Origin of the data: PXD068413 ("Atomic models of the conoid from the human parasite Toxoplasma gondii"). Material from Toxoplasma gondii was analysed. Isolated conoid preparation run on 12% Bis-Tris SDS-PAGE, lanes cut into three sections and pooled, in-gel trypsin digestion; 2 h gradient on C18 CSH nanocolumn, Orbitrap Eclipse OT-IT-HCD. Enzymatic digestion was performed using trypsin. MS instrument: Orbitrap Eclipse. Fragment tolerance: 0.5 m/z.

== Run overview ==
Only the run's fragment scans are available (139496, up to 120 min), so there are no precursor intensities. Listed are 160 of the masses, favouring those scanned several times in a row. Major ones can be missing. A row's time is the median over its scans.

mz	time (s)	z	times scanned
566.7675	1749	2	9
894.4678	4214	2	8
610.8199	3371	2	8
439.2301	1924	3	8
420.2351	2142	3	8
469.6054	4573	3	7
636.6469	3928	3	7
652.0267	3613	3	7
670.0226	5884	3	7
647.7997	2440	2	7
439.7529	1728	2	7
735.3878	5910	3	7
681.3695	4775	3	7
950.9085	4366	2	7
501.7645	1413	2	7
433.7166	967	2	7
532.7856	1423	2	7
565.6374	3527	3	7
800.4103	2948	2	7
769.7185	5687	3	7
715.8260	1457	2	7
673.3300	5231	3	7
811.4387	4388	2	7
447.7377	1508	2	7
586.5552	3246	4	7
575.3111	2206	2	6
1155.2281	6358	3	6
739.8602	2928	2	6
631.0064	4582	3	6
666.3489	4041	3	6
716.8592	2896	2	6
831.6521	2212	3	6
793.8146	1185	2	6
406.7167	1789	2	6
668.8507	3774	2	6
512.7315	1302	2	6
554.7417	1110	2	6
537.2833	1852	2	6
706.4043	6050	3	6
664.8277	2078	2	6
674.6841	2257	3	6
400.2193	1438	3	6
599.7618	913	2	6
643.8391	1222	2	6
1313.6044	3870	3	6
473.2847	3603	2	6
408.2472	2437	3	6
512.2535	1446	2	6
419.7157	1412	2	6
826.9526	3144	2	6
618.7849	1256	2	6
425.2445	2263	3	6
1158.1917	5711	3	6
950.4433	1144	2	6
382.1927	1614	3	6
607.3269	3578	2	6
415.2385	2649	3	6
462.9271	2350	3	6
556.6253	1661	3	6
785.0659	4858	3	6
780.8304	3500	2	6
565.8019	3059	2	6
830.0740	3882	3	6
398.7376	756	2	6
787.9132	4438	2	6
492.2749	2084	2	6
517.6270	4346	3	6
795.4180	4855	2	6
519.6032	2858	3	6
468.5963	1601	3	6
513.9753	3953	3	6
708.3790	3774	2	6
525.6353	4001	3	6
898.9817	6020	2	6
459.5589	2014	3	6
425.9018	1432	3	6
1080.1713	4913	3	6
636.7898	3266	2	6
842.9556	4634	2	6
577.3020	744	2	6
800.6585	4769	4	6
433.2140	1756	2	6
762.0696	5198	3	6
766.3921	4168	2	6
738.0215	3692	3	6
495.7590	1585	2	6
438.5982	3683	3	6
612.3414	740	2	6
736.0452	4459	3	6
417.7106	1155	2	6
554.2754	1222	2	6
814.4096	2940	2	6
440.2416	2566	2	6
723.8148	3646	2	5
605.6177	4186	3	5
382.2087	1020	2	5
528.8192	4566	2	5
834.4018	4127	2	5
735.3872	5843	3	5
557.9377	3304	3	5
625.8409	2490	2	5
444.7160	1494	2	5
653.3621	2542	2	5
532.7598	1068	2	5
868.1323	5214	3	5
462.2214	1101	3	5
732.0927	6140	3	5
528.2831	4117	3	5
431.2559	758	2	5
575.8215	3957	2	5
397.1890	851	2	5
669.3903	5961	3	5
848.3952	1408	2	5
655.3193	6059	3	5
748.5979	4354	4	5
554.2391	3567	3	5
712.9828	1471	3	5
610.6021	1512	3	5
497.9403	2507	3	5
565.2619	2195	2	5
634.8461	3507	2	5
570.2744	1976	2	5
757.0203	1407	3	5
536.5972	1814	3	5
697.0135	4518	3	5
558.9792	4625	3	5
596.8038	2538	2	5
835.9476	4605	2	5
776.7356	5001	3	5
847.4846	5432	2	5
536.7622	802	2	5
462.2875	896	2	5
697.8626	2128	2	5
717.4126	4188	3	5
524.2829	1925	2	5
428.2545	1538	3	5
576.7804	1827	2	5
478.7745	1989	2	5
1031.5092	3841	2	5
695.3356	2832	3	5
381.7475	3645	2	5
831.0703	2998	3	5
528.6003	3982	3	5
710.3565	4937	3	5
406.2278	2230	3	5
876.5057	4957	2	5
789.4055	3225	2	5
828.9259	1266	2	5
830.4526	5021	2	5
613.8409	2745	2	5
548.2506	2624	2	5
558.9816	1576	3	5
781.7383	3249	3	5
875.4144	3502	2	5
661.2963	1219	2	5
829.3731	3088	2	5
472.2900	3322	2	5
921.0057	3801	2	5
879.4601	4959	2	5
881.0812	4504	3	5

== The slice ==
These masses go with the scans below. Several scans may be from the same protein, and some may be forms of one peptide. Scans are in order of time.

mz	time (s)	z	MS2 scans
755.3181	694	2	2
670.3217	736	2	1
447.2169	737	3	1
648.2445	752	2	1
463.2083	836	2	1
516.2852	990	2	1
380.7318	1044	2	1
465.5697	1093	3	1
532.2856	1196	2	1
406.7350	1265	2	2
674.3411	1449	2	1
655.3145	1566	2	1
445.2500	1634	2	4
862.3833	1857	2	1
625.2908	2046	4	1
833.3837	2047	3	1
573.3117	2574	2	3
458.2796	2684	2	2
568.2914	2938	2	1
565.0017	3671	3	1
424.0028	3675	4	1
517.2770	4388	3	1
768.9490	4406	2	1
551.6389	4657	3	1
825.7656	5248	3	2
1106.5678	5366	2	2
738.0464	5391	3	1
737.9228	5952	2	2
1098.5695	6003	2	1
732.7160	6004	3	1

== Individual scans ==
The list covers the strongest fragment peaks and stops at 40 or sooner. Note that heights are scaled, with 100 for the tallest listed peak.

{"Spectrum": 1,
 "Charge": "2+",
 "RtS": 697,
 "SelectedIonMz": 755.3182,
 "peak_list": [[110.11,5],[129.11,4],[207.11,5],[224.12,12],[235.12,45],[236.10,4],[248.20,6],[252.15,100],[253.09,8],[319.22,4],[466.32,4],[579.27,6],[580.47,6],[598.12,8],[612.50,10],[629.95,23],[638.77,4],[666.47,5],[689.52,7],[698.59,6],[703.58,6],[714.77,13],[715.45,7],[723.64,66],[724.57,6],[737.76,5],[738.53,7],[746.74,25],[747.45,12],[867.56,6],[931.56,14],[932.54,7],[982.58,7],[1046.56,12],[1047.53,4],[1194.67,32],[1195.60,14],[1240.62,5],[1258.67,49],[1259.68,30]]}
Matched peaks: 248.20 y2 +TK, 319.22 y3 +A, 466.32 y4 +M(ox), 931.56 y9, 1046.56 y10 +N(deam), 1258.67 y12 +PD, 629.95 y12++, 698.59 y13++ +H, 252.15 b2 +NH, 579.27 b5 +PDN(deam), 129.11 y1-H2O, 612.50 y5-NH3, 1240.62 y12-H2O, 689.52 y13-H2O++, 235.12 b2-NH3, 224.12 a2, 746.74 precursor-H2O++, 110.11 H immonium, 932.54 y9 isotope, 1047.53 y10 isotope, 1259.68 y12 isotope
Peptide: NHPDN(deam)GGSTYM(ox)ATK
Confidence in the match: 98%

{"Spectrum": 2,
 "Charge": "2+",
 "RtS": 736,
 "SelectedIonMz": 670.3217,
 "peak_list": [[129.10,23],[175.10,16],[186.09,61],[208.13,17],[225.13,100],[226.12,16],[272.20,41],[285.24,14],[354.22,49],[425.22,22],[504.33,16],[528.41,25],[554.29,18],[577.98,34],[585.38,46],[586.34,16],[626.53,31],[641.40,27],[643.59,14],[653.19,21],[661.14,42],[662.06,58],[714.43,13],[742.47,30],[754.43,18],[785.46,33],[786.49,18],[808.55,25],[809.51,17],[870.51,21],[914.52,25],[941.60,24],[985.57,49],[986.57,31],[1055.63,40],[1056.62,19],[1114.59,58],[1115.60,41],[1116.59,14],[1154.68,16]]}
Matched peaks: 175.10 y1 +R, 504.33 y4 +DVD, 641.40 y5 +H, 742.47 y6 +T, 870.51 y7 +Q, 941.60 y8 +A, 1055.63 y9 +N, 528.41 y9++, 1154.68 y10 +V, 577.98 y10++, 186.09 b2 +GQ, 285.24 b3 +V, 272.20 y2-H2O, 661.14 precursor-H2O++, 1056.62 y9 isotope
Peptide: GQVNAQTHDVDR
Confidence in the match: 99%

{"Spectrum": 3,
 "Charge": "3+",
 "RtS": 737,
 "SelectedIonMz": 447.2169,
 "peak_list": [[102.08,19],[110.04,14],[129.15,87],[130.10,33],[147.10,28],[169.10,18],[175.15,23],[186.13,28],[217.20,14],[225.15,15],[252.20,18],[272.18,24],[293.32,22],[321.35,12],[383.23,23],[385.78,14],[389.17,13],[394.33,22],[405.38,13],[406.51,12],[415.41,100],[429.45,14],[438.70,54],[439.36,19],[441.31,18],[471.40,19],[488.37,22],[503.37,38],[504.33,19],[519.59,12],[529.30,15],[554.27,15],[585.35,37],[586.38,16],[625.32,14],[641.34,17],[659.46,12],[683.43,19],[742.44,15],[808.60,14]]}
Same neutral mass as scan 2, in a different charge state and at about the same time. The peaks in common include that scan's b2, y1, y5 and y6.
Matched peaks: 175.15 y1 +R, 389.17 y3 +VD, 641.34 y5 +HD, 321.35 y5++, 742.44 y6 +T, 471.40 y8++ +AQ, 385.78 y10+++ +VN, 186.13 b2 +GQ, 272.18 y2-H2O, 169.10 b2-NH3, 441.31 precursor-H2O+++, 110.04 H immonium
Peptide: GQVNAQTHDVDR
Confidence in the match: 99%

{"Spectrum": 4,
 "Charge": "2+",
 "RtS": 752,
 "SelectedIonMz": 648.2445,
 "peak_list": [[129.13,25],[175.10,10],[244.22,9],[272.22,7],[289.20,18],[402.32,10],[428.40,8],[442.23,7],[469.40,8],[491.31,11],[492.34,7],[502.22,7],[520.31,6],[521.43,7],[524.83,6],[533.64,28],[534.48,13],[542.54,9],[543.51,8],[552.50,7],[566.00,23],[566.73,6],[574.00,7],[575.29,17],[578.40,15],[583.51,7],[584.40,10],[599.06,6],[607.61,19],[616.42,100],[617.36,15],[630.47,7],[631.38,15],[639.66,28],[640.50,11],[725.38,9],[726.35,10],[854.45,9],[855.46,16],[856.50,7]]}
Matched peaks: none
Peptide: unknown

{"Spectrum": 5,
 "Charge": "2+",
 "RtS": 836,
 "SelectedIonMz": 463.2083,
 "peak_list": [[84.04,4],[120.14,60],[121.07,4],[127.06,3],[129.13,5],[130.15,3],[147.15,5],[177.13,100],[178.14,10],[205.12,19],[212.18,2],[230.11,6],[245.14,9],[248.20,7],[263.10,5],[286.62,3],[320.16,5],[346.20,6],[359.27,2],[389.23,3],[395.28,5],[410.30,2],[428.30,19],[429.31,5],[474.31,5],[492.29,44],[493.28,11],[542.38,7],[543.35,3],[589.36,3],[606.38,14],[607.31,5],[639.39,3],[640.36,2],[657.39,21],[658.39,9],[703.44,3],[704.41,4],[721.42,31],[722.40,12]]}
Matched peaks: 147.15 y1 +K, 248.20 y2 +T, 395.28 y3 +M(ox), 492.29 y4 +P, 606.38 y5 +N, 721.42 y6 +D, 205.12 b2 +GF, 320.16 b3 +D, 129.13 y1-H2O, 230.11 y2-H2O, 474.31 y4-H2O, 589.36 y5-NH3, 703.44 y6-H2O, 704.41 y6-NH3, 177.13 a2, 120.14 F immonium, 493.28 y4 isotope, 607.31 y5 isotope, 722.40 y6 isotope
Peptide: GFDNPM(ox)TK
Confidence in the match: 99%

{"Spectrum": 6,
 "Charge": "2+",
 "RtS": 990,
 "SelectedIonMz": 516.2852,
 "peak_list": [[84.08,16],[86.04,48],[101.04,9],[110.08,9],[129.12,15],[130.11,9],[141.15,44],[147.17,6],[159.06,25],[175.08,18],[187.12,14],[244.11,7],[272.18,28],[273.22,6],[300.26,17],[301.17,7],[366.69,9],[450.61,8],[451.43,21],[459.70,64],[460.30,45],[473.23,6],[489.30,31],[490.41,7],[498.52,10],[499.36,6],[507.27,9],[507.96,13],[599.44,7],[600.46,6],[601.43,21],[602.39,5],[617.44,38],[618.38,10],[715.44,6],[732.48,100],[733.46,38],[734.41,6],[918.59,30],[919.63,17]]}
Matched peaks: 175.08 y1 +R, 489.30 y4 +NVT, 617.44 y5 +K, 732.48 y6 +D, 366.69 y6++, 918.59 y7 +W, 459.70 y7++, 300.26 b2 +IW, 599.44 y5-H2O, 715.44 y6-NH3, 272.18 a2 or b4++, 507.27 precursor-H2O++, 159.06 W immonium, 490.41 y4 isotope, 618.38 y5 isotope, 733.46 y6 isotope, 919.63 y7 isotope
Peptide: IWDKNVTR
Confidence in the match: 99%

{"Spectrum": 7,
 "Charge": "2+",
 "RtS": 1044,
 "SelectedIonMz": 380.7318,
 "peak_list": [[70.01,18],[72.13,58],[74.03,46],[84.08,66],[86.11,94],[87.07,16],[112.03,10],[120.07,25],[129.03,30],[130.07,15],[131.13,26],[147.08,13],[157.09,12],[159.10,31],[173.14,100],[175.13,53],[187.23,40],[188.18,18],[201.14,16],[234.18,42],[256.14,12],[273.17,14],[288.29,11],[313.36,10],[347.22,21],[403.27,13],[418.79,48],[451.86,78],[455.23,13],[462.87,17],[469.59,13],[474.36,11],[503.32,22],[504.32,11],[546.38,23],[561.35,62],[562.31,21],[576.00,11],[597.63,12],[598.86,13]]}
Matched peaks: 147.08 y1 +K, 234.18 y2 +S, 347.22 y3 +I, 503.32 y5 +GV, 159.10 b2 +TG, 129.03 y1-H2O, 74.03 a1, 131.13 a2, 72.13 V immonium, 86.11 L/I immonium
Peptide: TGVGVISK
Confidence in the match: 85%

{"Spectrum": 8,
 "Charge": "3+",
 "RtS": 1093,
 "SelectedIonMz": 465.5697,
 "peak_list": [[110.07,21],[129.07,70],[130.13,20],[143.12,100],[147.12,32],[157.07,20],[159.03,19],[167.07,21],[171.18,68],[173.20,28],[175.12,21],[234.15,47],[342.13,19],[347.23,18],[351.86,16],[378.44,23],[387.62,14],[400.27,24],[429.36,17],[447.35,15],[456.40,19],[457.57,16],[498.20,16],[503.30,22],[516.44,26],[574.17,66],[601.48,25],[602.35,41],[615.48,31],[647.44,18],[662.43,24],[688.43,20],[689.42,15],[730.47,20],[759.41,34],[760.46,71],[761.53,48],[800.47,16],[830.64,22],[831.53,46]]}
Against scan 7, the neutral mass is about 634.24 Da heavier. The peaks in common include scan 7's y1, y2, y3 and y5.
Matched peaks: 147.12 y1 +K, 234.15 y2 +S, 347.23 y3 +I, 503.30 y5 +GV, 602.35 y6 +V, 760.46 y8 +TG, 516.44 y10++ +DR, 574.17 y11++ +D, 647.44 y12++ +M(ox), 129.07 y1-H2O, 429.36 y4-NH3
Peptide: TM(ox)DDRTGVGVISK
Confidence in the match: 99%

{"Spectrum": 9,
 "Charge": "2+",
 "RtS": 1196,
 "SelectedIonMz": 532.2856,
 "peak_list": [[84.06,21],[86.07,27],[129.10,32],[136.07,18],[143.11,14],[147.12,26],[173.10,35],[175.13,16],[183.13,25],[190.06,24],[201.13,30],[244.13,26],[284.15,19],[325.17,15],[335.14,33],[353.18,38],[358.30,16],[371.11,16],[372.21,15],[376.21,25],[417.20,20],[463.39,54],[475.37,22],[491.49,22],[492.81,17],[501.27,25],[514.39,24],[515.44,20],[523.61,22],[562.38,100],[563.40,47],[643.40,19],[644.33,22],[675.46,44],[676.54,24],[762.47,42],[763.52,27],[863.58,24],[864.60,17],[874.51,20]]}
Matched peaks: 147.12 y1 +K, 376.21 y4 +SAA, 475.37 y5 +V, 562.38 y6 +S, 675.46 y7 +L, 762.47 y8 +S, 863.58 y9 +T, 201.13 b2 +EA, 129.10 y1-H2O, 358.30 y4-H2O, 183.13 b2-H2O, 284.15 b3-H2O, 371.11 b4-H2O, 173.10 a2, 523.61 precursor-H2O++, 86.07 L/I immonium, 563.40 y6 isotope, 676.54 y7 isotope, 763.52 y8 isotope, 864.60 y9 isotope
Peptide: EATSLSVSAAK
Confidence in the match: 99%

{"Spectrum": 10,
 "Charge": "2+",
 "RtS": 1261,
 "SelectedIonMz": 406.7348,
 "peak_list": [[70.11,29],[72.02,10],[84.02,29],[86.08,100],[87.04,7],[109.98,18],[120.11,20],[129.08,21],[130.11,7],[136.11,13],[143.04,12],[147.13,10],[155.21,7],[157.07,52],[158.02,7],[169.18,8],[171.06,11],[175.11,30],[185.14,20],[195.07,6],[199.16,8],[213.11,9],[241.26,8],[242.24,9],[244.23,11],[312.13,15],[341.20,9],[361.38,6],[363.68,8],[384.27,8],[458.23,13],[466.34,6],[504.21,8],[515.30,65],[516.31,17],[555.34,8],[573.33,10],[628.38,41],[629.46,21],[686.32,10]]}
Matched peaks: 175.11 y1 +R, 458.23 y4 +GPE, 515.30 y5 +G, 628.38 y6 +L, 185.14 b2 +AL, 157.07 a2 or y1-H2O, 70.11 P immonium, 86.08 L/I immonium, 516.31 y5 isotope, 629.46 y6 isotope
Peptide: ALLGGPER
Confidence in the match: 85%

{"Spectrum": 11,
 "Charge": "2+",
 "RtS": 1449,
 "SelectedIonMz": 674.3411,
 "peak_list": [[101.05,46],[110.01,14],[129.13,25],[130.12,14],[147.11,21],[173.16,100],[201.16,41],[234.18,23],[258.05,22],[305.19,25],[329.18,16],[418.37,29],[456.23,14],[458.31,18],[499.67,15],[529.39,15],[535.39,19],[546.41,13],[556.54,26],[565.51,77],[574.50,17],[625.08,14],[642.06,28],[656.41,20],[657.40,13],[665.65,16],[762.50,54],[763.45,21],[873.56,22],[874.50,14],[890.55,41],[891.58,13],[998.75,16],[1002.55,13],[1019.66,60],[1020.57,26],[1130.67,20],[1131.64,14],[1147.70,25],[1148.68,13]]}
Matched peaks: 147.11 y1 +K, 234.18 y2 +S, 305.19 y3 +A, 418.37 y4 +L, 546.41 y5 +Q, 762.50 y7 +SE, 890.55 y8 +Q, 1019.66 y9 +E, 1147.70 y10 +Q, 574.50 y10++, 201.16 b2 +SL, 329.18 b3 +Q, 458.31 b4 +E, 129.13 y1-H2O, 529.39 y5-NH3, 873.56 y8-NH3, 1002.55 y9-NH3, 1130.67 y10-NH3, 565.51 y10-H2O++, 656.41 b6-NH3, 173.16 a2, 665.65 precursor-H2O++, 763.45 y7 isotope, 874.50 y8-NH3 isotope, 891.58 y8 isotope, 1020.57 y9 isotope, 1131.64 y10-NH3 isotope, 1148.68 y10 isotope
Peptide: SLQEQSEQLASK
Confidence in the match: 99%

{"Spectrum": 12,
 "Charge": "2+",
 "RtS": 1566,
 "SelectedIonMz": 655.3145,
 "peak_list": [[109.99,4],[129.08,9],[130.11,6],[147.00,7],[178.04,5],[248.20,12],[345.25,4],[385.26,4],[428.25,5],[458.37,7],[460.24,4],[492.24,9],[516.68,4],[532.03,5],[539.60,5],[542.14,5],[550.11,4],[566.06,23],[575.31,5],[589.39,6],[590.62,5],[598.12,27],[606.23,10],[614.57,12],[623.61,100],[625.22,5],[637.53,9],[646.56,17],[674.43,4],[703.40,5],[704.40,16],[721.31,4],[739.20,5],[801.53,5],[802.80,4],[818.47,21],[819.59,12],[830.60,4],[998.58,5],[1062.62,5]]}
Relative to scan 5, this peptide measures about 384.21 Da heavier. Recurring here: scan 5's y2, y4, y5 and y6. Moved by the same mass: that scan's b2 to 589.39 (b5 here), b3 to 704.40 (b6 here).
Matched peaks: 248.20 y2 +TK, 492.24 y4 +PM(ox), 606.23 y5 +N, 721.31 y6 +D, 598.12 y10++, 385.26 b3 +DLR, 589.39 b5 +GF, 704.40 b6 +D, 818.47 b7 +N, 1062.62 b9 +PM(ox), 129.08 y1-H2O, 703.40 y6-H2O, 801.53 b7-NH3, 646.56 precursor-H2O++, 819.59 b7 isotope
Peptide: DLRGFDNPM(ox)TK
Confidence in the match: 99%

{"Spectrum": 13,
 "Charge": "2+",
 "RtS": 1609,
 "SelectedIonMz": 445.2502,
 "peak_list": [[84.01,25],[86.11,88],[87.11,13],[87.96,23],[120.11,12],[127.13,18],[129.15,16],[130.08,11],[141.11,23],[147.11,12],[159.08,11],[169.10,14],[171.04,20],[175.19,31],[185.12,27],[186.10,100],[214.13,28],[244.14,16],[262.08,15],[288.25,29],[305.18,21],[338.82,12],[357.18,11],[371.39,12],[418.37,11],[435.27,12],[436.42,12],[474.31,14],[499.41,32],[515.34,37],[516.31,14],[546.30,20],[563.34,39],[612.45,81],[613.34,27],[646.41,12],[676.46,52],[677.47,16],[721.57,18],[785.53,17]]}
Matched peaks: 175.19 y1 +R, 288.25 y2 +L, 435.27 y3 +M(ox), 563.34 y4 +Q, 676.46 y5 +I, 338.82 y5++, 214.13 b2 +NV, 546.30 y4-NH3, 186.10 a2, 86.11 L/I immonium, 677.47 y5 isotope
Peptide: NVIQM(ox)LR
Confidence in the match: 99%

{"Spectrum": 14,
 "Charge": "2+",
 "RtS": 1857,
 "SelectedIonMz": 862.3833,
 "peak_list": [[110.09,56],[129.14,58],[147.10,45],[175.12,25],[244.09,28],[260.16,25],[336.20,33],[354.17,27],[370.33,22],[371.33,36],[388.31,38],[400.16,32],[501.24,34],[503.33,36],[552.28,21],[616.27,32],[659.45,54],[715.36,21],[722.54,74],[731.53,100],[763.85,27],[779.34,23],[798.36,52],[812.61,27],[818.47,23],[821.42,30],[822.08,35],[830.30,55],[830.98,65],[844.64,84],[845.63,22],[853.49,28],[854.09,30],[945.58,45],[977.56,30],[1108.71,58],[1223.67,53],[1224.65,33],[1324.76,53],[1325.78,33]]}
Matched peaks: 147.10 y1 +K, 260.16 y2 +L, 388.31 y3 +Q, 503.33 y4 +D, 659.45 y6 +GV, 844.64 y8 +GQ, 945.58 y9 +T, 1108.71 y10 +Y, 1223.67 y11 +D, 1324.76 y12 +T, 731.53 y13++ +H, 400.16 b3 +DM(ox)H, 501.24 b4 +T, 616.27 b5 +D, 779.34 b6 +Y, 129.14 y1-H2O, 370.33 y3-H2O, 371.33 y3-NH3, 853.49 precursor-H2O++, 110.09 H immonium, 845.63 y8 isotope, 1224.65 y11 isotope, 1325.78 y12 isotope
Peptide: DM(ox)HTDYTGQGVDQLK
Confidence in the match: 99%

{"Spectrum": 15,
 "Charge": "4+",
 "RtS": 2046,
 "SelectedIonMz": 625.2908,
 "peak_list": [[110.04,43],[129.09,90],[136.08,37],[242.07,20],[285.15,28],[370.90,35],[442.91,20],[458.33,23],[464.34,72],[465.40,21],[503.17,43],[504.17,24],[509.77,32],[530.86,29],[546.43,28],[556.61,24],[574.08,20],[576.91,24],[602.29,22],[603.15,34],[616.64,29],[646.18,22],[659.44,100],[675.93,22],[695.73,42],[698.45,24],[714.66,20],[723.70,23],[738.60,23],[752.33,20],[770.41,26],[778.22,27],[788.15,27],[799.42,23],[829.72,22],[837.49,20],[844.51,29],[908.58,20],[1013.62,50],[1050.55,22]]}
Compared with scan 14, this peptide measures about 774.38 Da heavier. Shared peaks include that scan's y4, y6 and y8.
Matched peaks: 503.17 y4, 602.29 y5 +V, 659.44 y6 +G, 844.51 y8 +GQ, 285.15 b2 +HF, 695.73 b12++, 464.34 b12+++, 129.09 y1-H2O, 770.41 y7-NH3, 110.04 H immonium, 136.08 Y immonium
Peptide: HFGAAYKDM(ox)HTDYTGQGVDQLK
Confidence in the match: 90%

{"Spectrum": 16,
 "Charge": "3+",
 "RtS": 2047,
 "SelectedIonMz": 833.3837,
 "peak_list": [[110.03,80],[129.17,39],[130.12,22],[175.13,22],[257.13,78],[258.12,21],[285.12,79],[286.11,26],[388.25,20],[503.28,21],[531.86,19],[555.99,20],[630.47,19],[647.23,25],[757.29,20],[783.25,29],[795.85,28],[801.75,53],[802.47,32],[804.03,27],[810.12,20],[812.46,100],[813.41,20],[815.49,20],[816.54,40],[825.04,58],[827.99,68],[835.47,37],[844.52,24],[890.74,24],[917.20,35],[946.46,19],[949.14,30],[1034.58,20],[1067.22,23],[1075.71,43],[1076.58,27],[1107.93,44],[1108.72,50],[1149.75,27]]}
The same neutral mass as scan 15, in a different charge state and at about the same time. Recurring here: scan 15's b2, y4 and y8.
Matched peaks: 388.25 y3 +QLK, 503.28 y4 +D, 844.52 y8, 1108.72 y10 +YT, 1107.93 y20++, 285.12 b2 +HF, 647.23 b6, 827.99 b14++, 949.14 b17++ +GQG, 129.17 y1-H2O, 795.85 y14-H2O++, 1034.58 y18-H2O++, 757.29 b7-H2O, 257.13 a2, 110.03 H immonium
Peptide: HFGAAYKDM(ox)HTDYTGQGVDQLK
Confidence in the match: 90%

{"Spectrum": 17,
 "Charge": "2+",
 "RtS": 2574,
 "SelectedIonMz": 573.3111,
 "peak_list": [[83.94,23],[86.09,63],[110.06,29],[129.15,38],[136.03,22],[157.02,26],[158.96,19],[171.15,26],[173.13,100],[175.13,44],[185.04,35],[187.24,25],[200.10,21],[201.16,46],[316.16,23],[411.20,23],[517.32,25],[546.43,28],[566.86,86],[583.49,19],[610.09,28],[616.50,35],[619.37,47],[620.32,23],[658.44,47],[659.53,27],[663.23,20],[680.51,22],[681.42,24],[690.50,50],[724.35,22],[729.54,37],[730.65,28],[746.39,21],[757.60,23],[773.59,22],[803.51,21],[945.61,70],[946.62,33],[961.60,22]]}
Matched peaks: none
Peptide: no reliable match

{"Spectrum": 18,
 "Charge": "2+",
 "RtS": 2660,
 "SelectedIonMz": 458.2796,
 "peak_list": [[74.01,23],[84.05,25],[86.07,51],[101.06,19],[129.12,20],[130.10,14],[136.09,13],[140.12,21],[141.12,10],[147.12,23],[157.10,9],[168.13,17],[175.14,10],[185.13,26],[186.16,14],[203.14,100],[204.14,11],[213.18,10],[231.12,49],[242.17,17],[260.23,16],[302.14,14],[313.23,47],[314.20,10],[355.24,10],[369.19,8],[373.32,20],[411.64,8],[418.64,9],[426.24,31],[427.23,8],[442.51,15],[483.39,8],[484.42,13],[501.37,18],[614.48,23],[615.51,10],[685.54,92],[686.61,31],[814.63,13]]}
Matched peaks: 147.12 y1 +K, 260.23 y2 +L, 373.32 y3 +I, 501.37 y4 +Q, 614.48 y5 +L, 685.54 y6 +A, 814.63 y7 +E, 231.12 b2 +TE, 302.14 b3 +A, 129.12 y1-H2O, 242.17 y2-H2O, 355.24 y3-H2O, 483.39 y4-H2O, 213.18 b2-H2O, 74.01 a1, 203.14 a2, 86.07 L/I immonium, 615.51 y5 isotope, 686.61 y6 isotope
Peptide: TEALQILK
Confidence in the match: 95%

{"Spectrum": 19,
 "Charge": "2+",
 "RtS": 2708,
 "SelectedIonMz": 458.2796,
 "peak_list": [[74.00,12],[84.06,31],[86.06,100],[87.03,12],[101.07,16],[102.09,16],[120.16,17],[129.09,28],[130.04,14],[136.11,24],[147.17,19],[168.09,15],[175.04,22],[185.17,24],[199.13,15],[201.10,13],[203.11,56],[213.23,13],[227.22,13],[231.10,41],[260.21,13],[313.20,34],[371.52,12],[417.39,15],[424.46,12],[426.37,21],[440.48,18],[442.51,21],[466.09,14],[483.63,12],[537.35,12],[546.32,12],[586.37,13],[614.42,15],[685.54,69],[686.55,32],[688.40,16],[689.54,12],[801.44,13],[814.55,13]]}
Same precursor as scan 18. Shared peaks include scan 18's b2, y1, y2, y5, y6 and y7.
Matched peaks: 147.17 y1 +K, 260.21 y2 +L, 614.42 y5 +LQI, 685.54 y6 +A, 814.55 y7 +E, 231.10 b2 +TE, 129.09 y1-H2O, 213.23 b2-H2O, 74.00 a1, 203.11 a2, 86.06 L/I immonium, 686.55 y6 isotope
Peptide: TEALQILK
Confidence in the match: 95%

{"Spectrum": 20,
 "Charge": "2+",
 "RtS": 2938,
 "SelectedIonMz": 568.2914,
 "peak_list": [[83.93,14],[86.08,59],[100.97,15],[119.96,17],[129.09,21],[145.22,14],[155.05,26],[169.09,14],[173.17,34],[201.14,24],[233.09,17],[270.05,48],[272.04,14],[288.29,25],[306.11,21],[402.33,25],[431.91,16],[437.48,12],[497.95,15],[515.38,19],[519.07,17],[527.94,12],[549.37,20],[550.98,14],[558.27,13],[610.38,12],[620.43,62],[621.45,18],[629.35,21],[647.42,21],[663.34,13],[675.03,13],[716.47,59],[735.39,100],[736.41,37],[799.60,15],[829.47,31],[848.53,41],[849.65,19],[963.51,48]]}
Matched peaks: 402.33 y3 +VQR, 549.37 y4 +F, 620.43 y5 +A, 735.39 y6 +D, 848.53 y7 +I, 963.51 y8 +D, 173.17 b2 +AT, 288.29 b3 +D, 155.05 b2-H2O, 716.47 b7-H2O, 145.22 a2, 86.08 L/I immonium, 621.45 y5 isotope, 736.41 y6 isotope, 849.65 y7 isotope
Peptide: ATDIDAFVQR
Confidence in the match: 99%

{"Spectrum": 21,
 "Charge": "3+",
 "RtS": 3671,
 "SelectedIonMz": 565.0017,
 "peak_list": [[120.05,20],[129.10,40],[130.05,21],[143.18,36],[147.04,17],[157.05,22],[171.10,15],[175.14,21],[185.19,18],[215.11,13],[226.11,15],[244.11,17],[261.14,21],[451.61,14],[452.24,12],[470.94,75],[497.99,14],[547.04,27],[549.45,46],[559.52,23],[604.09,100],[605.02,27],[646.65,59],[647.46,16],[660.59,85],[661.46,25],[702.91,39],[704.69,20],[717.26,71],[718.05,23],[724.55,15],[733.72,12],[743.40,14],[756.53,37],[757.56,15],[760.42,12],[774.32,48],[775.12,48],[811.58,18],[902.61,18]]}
Matched peaks: 147.04 y1 +K, 261.14 y2 +N, 704.69 y12++, 547.04 b9++, 604.09 b10++ +N, 660.59 b11++ +I, 717.26 b12++ +L, 774.32 b13++ +N, 129.10 a1 or y1-H2O, 244.11 y2-NH3 or y4++, 120.05 F immonium
Peptide: REPRPFPIVNILNK
Confidence in the match: 90%

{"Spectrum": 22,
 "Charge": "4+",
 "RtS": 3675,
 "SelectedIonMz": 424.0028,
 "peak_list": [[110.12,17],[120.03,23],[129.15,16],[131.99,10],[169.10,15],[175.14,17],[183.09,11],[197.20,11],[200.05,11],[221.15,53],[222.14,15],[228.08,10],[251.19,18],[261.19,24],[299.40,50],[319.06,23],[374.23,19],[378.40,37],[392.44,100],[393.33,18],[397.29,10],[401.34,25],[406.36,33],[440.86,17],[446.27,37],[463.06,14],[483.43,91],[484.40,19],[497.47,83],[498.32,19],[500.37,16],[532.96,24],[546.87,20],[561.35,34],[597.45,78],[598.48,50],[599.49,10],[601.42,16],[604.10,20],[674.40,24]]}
The same neutral mass as scan 21, at another charge and at about the same time. Recurring here: that scan's b9++, b10++ and y2.
Matched peaks: 261.19 y2 +NK, 374.23 y3 +L, 601.42 y5 +NI, 392.44 b6++, 497.47 b8++ +PI, 546.87 b9++ +V, 604.10 b10++ +N, 129.15 a1 or y1-H2O, 440.86 b7++ or b11+++, 120.03 F immonium
Peptide: REPRPFPIVNILNK
Confidence in the match: 99%

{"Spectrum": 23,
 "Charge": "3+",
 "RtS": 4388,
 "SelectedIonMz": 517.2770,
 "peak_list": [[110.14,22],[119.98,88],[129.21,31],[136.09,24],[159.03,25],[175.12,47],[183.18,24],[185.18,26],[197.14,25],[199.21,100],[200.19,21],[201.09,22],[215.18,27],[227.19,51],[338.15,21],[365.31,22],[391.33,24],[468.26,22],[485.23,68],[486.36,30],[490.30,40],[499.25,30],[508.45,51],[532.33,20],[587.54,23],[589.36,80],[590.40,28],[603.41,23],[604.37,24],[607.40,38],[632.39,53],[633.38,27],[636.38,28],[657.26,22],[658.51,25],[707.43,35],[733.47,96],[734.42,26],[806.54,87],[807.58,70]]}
Matched peaks: 175.12 y1 +R, 338.15 y2 +Y, 485.23 y3 +F, 632.39 y4 +F, 733.47 y5 +T, 508.45 b4, 607.40 b5 +V, 468.26 y3-NH3, 490.30 b4-H2O, 589.36 b5-H2O, 215.18 a2, 110.14 H immonium, 119.98 F immonium, 136.09 Y immonium, 486.36 y3 isotope, 633.38 y4 isotope, 734.42 y5 isotope
Peptide: ELQHVPITFFYR
Confidence in the match: 99%

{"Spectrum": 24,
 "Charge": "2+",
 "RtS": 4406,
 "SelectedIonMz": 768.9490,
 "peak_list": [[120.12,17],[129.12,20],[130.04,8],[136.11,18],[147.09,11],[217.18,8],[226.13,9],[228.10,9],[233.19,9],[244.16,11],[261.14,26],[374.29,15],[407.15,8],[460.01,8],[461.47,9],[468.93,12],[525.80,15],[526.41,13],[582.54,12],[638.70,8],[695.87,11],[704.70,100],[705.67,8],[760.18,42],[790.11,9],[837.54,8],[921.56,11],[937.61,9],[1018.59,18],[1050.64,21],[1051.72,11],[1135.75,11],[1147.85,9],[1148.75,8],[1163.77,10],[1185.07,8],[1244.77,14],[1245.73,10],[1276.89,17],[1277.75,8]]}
Against scan 22, this peptide measures about 156.10 Da lighter. Recurring here: scan 22's y2 and y3. Moved by the same mass, divided by the ion's charge: that scan's b9++ to 468.93 (b8++ here), b10++ to 525.80 (b9++ here).
Matched peaks: 147.09 y1 +K, 261.14 y2 +N, 374.29 y3 +L, 407.15 y7++, 704.70 y12++, 837.54 b7, 468.93 b8++ +V, 1050.64 b9 +N, 525.80 b9++, 1163.77 b10 +I, 582.54 b10++, 1276.89 b11 +L, 638.70 b11++, 129.12 y1-H2O, 244.16 y2-NH3, 1135.75 a10, 760.18 precursor-H2O++, 120.12 F immonium, 1051.72 b9 isotope, 1277.75 b11 isotope
Peptide: EPRPFPIVNILNK
Confidence in the match: 98%

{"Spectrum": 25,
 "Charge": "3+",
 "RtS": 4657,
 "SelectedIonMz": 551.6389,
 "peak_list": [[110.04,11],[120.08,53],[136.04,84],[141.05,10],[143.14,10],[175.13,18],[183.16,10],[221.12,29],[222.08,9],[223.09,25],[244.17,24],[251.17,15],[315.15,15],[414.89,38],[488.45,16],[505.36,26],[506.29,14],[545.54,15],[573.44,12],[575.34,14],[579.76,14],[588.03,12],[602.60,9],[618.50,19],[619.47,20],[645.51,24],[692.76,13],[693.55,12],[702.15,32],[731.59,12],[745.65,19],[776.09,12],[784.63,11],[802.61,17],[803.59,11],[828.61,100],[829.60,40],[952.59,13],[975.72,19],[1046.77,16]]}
Matched peaks: 175.13 y1 +R, 505.36 y4 +TTK, 618.50 y5 +L, 731.59 y6 +L, 828.61 y7 +P, 414.89 y7++, 975.72 y8 +F, 1046.77 y9 +A, 588.03 y10++ +Q, 645.51 y11++ +D, 702.15 y12++ +L, 745.65 y13++ +S, 251.17 b2 +YS, 223.09 a2, 488.45 y8++ or y4-NH3, 120.08 F immonium, 136.04 Y immonium, 829.60 y7 isotope
Peptide: YSLDQAFPLLTTKR
Confidence in the match: 99%

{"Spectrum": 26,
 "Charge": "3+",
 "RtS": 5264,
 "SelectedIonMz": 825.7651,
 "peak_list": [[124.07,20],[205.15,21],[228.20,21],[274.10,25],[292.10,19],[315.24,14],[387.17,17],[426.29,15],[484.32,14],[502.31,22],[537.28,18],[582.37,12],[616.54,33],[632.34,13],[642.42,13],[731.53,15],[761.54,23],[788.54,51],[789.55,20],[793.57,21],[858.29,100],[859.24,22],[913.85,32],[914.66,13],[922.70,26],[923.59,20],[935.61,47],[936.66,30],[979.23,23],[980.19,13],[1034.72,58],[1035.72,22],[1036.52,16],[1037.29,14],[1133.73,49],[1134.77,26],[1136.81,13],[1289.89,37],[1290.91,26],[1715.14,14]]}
Matched peaks: none
Peptide: no reliable match

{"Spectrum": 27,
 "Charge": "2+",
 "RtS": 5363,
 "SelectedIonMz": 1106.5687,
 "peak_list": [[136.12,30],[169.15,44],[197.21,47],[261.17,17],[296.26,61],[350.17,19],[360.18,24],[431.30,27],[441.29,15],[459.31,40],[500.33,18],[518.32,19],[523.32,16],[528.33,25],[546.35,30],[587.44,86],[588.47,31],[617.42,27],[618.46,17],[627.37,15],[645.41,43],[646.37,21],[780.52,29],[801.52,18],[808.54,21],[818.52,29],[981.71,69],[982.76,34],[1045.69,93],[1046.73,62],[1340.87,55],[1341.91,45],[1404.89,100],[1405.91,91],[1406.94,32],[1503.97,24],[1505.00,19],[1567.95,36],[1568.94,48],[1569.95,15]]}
Matched peaks: 587.44 y5, 801.52 y7 +TL, 1045.69 y9 +PM(ox), 523.32 y9++, 1404.89 y12 +PYV, 1567.95 y13 +Y, 350.17 b3 +EGY, 546.35 b5 +PV, 645.41 b6 +V, 808.54 b7 +Y, 360.18 y3-NH3, 169.15 b2-H2O, 528.33 b5-H2O, 627.37 b6-H2O, 518.32 a5, 617.42 a6, 780.52 a7, 136.12 Y immonium, 588.47 y5 isotope, 646.37 b6 isotope, 1046.73 y9 isotope, 1405.91 y12 isotope
Peptide: EGYPVVYPYVPM(ox)TLPIETK
Confidence in the match: 90%

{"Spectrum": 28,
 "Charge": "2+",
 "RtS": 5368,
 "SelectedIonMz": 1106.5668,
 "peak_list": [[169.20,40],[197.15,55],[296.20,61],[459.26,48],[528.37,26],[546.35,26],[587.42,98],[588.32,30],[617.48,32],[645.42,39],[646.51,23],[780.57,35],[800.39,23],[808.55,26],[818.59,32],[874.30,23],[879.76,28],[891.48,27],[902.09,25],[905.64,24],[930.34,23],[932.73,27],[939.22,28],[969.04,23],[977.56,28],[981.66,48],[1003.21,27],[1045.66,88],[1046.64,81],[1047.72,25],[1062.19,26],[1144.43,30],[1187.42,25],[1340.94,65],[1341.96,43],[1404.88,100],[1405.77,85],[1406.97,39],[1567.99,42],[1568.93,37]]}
Same precursor as scan 27 and at about the same time. Shared peaks include scan 27's b5, b6, b7, y5, y9, y12 and y13.
Matched peaks: 587.42 y5, 1045.66 y9, 1404.88 y12 +PYV, 1567.99 y13 +Y, 546.35 b5, 645.42 b6 +V, 808.55 b7 +Y, 905.64 b8 +P, 169.20 b2-H2O, 528.37 b5-H2O, 588.32 y5 isotope, 1405.77 y12 isotope, 1568.93 y13 isotope
Peptide: EGYPVVYPYVPM(ox)TLPIETK
Confidence in the match: 90%

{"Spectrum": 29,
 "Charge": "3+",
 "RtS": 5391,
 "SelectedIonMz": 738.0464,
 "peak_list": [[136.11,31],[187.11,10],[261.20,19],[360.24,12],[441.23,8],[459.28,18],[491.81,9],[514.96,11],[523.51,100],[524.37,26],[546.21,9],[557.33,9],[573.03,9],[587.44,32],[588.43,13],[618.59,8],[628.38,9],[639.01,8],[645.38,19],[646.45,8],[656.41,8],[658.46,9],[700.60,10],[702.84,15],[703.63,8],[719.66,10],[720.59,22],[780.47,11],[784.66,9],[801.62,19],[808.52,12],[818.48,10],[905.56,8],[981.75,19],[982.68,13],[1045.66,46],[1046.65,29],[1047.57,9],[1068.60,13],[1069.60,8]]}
The same neutral mass as scan 28, at another charge and at about the same time. Shared peaks include that scan's b5, b6, b7, b8, y5 and y9.
Matched peaks: 587.44 y5, 700.60 y6 +L, 801.62 y7 +T, 1045.66 y9 +PM(ox), 523.51 y9++, 573.03 y10++ +V, 702.84 y12++ +PY, 784.66 y13++ +Y, 187.11 b2 +EG, 546.21 b5 +YPV, 645.38 b6 +V, 808.52 b7 +Y, 905.56 b8 +P, 1068.60 b9 +Y, 360.24 y3-NH3, 780.47 a7, 136.11 Y immonium, 588.43 y5 isotope, 646.45 b6 isotope, 1046.65 y9 isotope, 1069.60 b9 isotope
Peptide: EGYPVVYPYVPM(ox)TLPIETK
Confidence in the match: 99%

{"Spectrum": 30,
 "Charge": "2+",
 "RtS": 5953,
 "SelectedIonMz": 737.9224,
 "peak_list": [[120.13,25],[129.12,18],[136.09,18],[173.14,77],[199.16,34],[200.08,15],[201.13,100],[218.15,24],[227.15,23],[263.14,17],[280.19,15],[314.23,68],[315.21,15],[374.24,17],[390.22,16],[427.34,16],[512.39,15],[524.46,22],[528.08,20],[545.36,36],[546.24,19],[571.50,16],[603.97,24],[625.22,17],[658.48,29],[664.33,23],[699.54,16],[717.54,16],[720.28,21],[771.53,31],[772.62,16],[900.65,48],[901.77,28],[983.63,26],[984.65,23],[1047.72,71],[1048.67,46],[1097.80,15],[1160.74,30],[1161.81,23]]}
Matched peaks: none
Peptide: unknown

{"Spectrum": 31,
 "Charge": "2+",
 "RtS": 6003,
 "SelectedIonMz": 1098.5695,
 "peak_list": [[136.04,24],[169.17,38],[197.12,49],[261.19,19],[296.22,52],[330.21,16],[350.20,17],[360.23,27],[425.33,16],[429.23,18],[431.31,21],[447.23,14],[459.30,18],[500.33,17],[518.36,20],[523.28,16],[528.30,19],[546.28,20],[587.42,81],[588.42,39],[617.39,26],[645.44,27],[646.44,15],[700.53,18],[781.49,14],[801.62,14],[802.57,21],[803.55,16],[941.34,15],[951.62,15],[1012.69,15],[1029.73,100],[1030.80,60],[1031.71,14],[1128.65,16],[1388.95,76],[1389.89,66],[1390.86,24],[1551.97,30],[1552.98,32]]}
Against scan 29, this peptide measures about 15.99 Da lighter. Shared peaks include scan 29's b5, b6, y5, y6 and y7. Moved by the same mass: scan 29's y9 to 1029.73.
Matched peaks: 587.42 y5, 700.53 y6 +L, 801.62 y7 +T, 1029.73 y9 +PM, 1128.65 y10 +V, 1388.95 y12 +PY, 1551.97 y13 +Y, 350.20 b3 +EGY, 447.23 b4 +P, 546.28 b5 +V, 645.44 b6 +V, 360.23 y3-NH3, 1012.69 y9-NH3, 169.17 b2-H2O, 429.23 b4-H2O, 528.30 b5-H2O, 518.36 a5, 617.39 a6, 136.04 Y immonium, 588.42 y5 isotope, 646.44 b6 isotope, 1030.80 y9 isotope, 1389.89 y12 isotope, 1552.98 y13 isotope
Peptide: EGYPVVYPYVPMTLPIETK
Confidence in the match: 99%

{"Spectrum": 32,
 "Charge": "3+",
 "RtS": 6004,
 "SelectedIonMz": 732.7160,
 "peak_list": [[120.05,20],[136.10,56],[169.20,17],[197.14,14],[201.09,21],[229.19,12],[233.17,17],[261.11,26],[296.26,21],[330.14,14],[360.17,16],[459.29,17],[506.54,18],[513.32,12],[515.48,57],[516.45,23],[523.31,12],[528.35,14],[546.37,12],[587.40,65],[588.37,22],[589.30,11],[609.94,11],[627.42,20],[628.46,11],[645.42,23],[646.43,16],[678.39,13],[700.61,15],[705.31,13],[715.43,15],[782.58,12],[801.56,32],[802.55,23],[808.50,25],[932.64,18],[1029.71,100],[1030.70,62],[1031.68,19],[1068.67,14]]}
The same neutral mass as scan 31, at another charge and at about the same time. Recurring here: scan 31's b5, b6, y5, y6, y7 and y9.
Matched peaks: 587.40 y5, 700.61 y6 +L, 801.56 y7 +T, 932.64 y8 +M, 1029.71 y9 +P, 515.48 y9++, 546.37 b5, 645.42 b6 +V, 808.50 b7 +Y, 1068.67 b9 +PY, 506.54 y9-H2O++, 169.20 b2-H2O, 528.35 b5-H2O, 627.42 b6-H2O, 136.10 Y immonium, 588.37 y5 isotope, 1030.70 y9 isotope
Peptide: EGYPVVYPYVPMTLPIETK
Confidence in the match: 99%

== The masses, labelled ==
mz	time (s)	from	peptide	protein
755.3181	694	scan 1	NHPDN(deam)GGSTYM(ox)ATK	TIM14 (S8F640)
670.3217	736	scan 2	GQVNAQTHDVDR	Transmembrane protein (S8ERP5)
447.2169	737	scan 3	GQVNAQTHDVDR	Transmembrane protein (S8ERP5)
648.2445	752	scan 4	unassigned	-
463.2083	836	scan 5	GFDNPM(ox)TK	TIM14 (S8F640)
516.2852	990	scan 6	IWDKNVTR	Bifunctional dihydrofolate reductase-thymidylate synthase (Q07422)
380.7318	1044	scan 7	TGVGVISK	Bifunctional dihydrofolate reductase-thymidylate synthase (Q07422)
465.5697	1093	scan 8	TM(ox)DDRTGVGVISK	Bifunctional dihydrofolate reductase-thymidylate synthase (Q07422)
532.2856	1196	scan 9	EATSLSVSAAK	Transmembrane protein (S8ERP5)
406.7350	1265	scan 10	ALLGGPER	Transmembrane protein (S8GJ09)
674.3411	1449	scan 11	SLQEQSEQLASK	6,7-dihydropteridine reductase (S8F5I5)
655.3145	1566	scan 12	DLRGFDNPM(ox)TK	TIM14 (S8F640)
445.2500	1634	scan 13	NVIQM(ox)LR	Bifunctional dihydrofolate reductase-thymidylate synthase (Q07422)
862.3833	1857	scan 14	DM(ox)HTDYTGQGVDQLK	Bifunctional dihydrofolate reductase-thymidylate synthase (Q07422)
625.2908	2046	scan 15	HFGAAYKDM(ox)HTDYTGQGVDQLK	Bifunctional dihydrofolate reductase-thymidylate synthase (Q07422)
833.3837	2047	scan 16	HFGAAYKDM(ox)HTDYTGQGVDQLK	Bifunctional dihydrofolate reductase-thymidylate synthase (Q07422)
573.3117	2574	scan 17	unassigned	-
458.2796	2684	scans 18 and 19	TEALQILK	TIM14 (S8F640)
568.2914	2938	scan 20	ATDIDAFVQR	Transmembrane protein (S8GJ09)
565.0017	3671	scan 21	REPRPFPIVNILNK	Bifunctional dihydrofolate reductase-thymidylate synthase (Q07422)
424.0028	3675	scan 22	REPRPFPIVNILNK	Bifunctional dihydrofolate reductase-thymidylate synthase (Q07422)
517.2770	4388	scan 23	ELQHVPITFFYR	Transmembrane protein (S8GJ09)
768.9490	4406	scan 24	EPRPFPIVNILNK	Bifunctional dihydrofolate reductase-thymidylate synthase (Q07422)
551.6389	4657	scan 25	YSLDQAFPLLTTKR	Bifunctional dihydrofolate reductase-thymidylate synthase (Q07422)
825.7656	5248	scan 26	unassigned	-
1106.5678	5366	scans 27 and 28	EGYPVVYPYVPM(ox)TLPIETK	Uncharacterized protein (A0A125YGY9)
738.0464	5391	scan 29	EGYPVVYPYVPM(ox)TLPIETK	Uncharacterized protein (A0A125YGY9)
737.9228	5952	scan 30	unassigned	-
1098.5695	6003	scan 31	EGYPVVYPYVPMTLPIETK	Uncharacterized protein (A0A125YGY9)
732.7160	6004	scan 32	EGYPVVYPYVPMTLPIETK	Uncharacterized protein (A0A125YGY9)

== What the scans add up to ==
- Scans 1, 5, 12, 18 and 19: 4 peptides of TIM14 (TGME49_202810, S8F640). These scans cover residues 74-92 and 113-126 of its 140 residues.
- Scans 2, 3 and 9: 2 peptides of Transmembrane protein (TGME49_311840, S8ERP5). These scans cover residues 126-148 of its 233 residues.
- Scans 6, 7, 8, 13, 14, 15, 16, 21, 22, 24 and 25: 9 peptides of Bifunctional dihydrofolate reductase-thymidylate synthase (Q07422). These scans cover residues 340-352, 359-372, 402-409, 435-463 and 566-579 of its 610 residues.
- Scans 10, 20 and 23: 3 peptides of Transmembrane protein (TGME49_271270, S8GJ09). These scans cover residues 342-349, 699-708 and 776-787 of its 847 residues.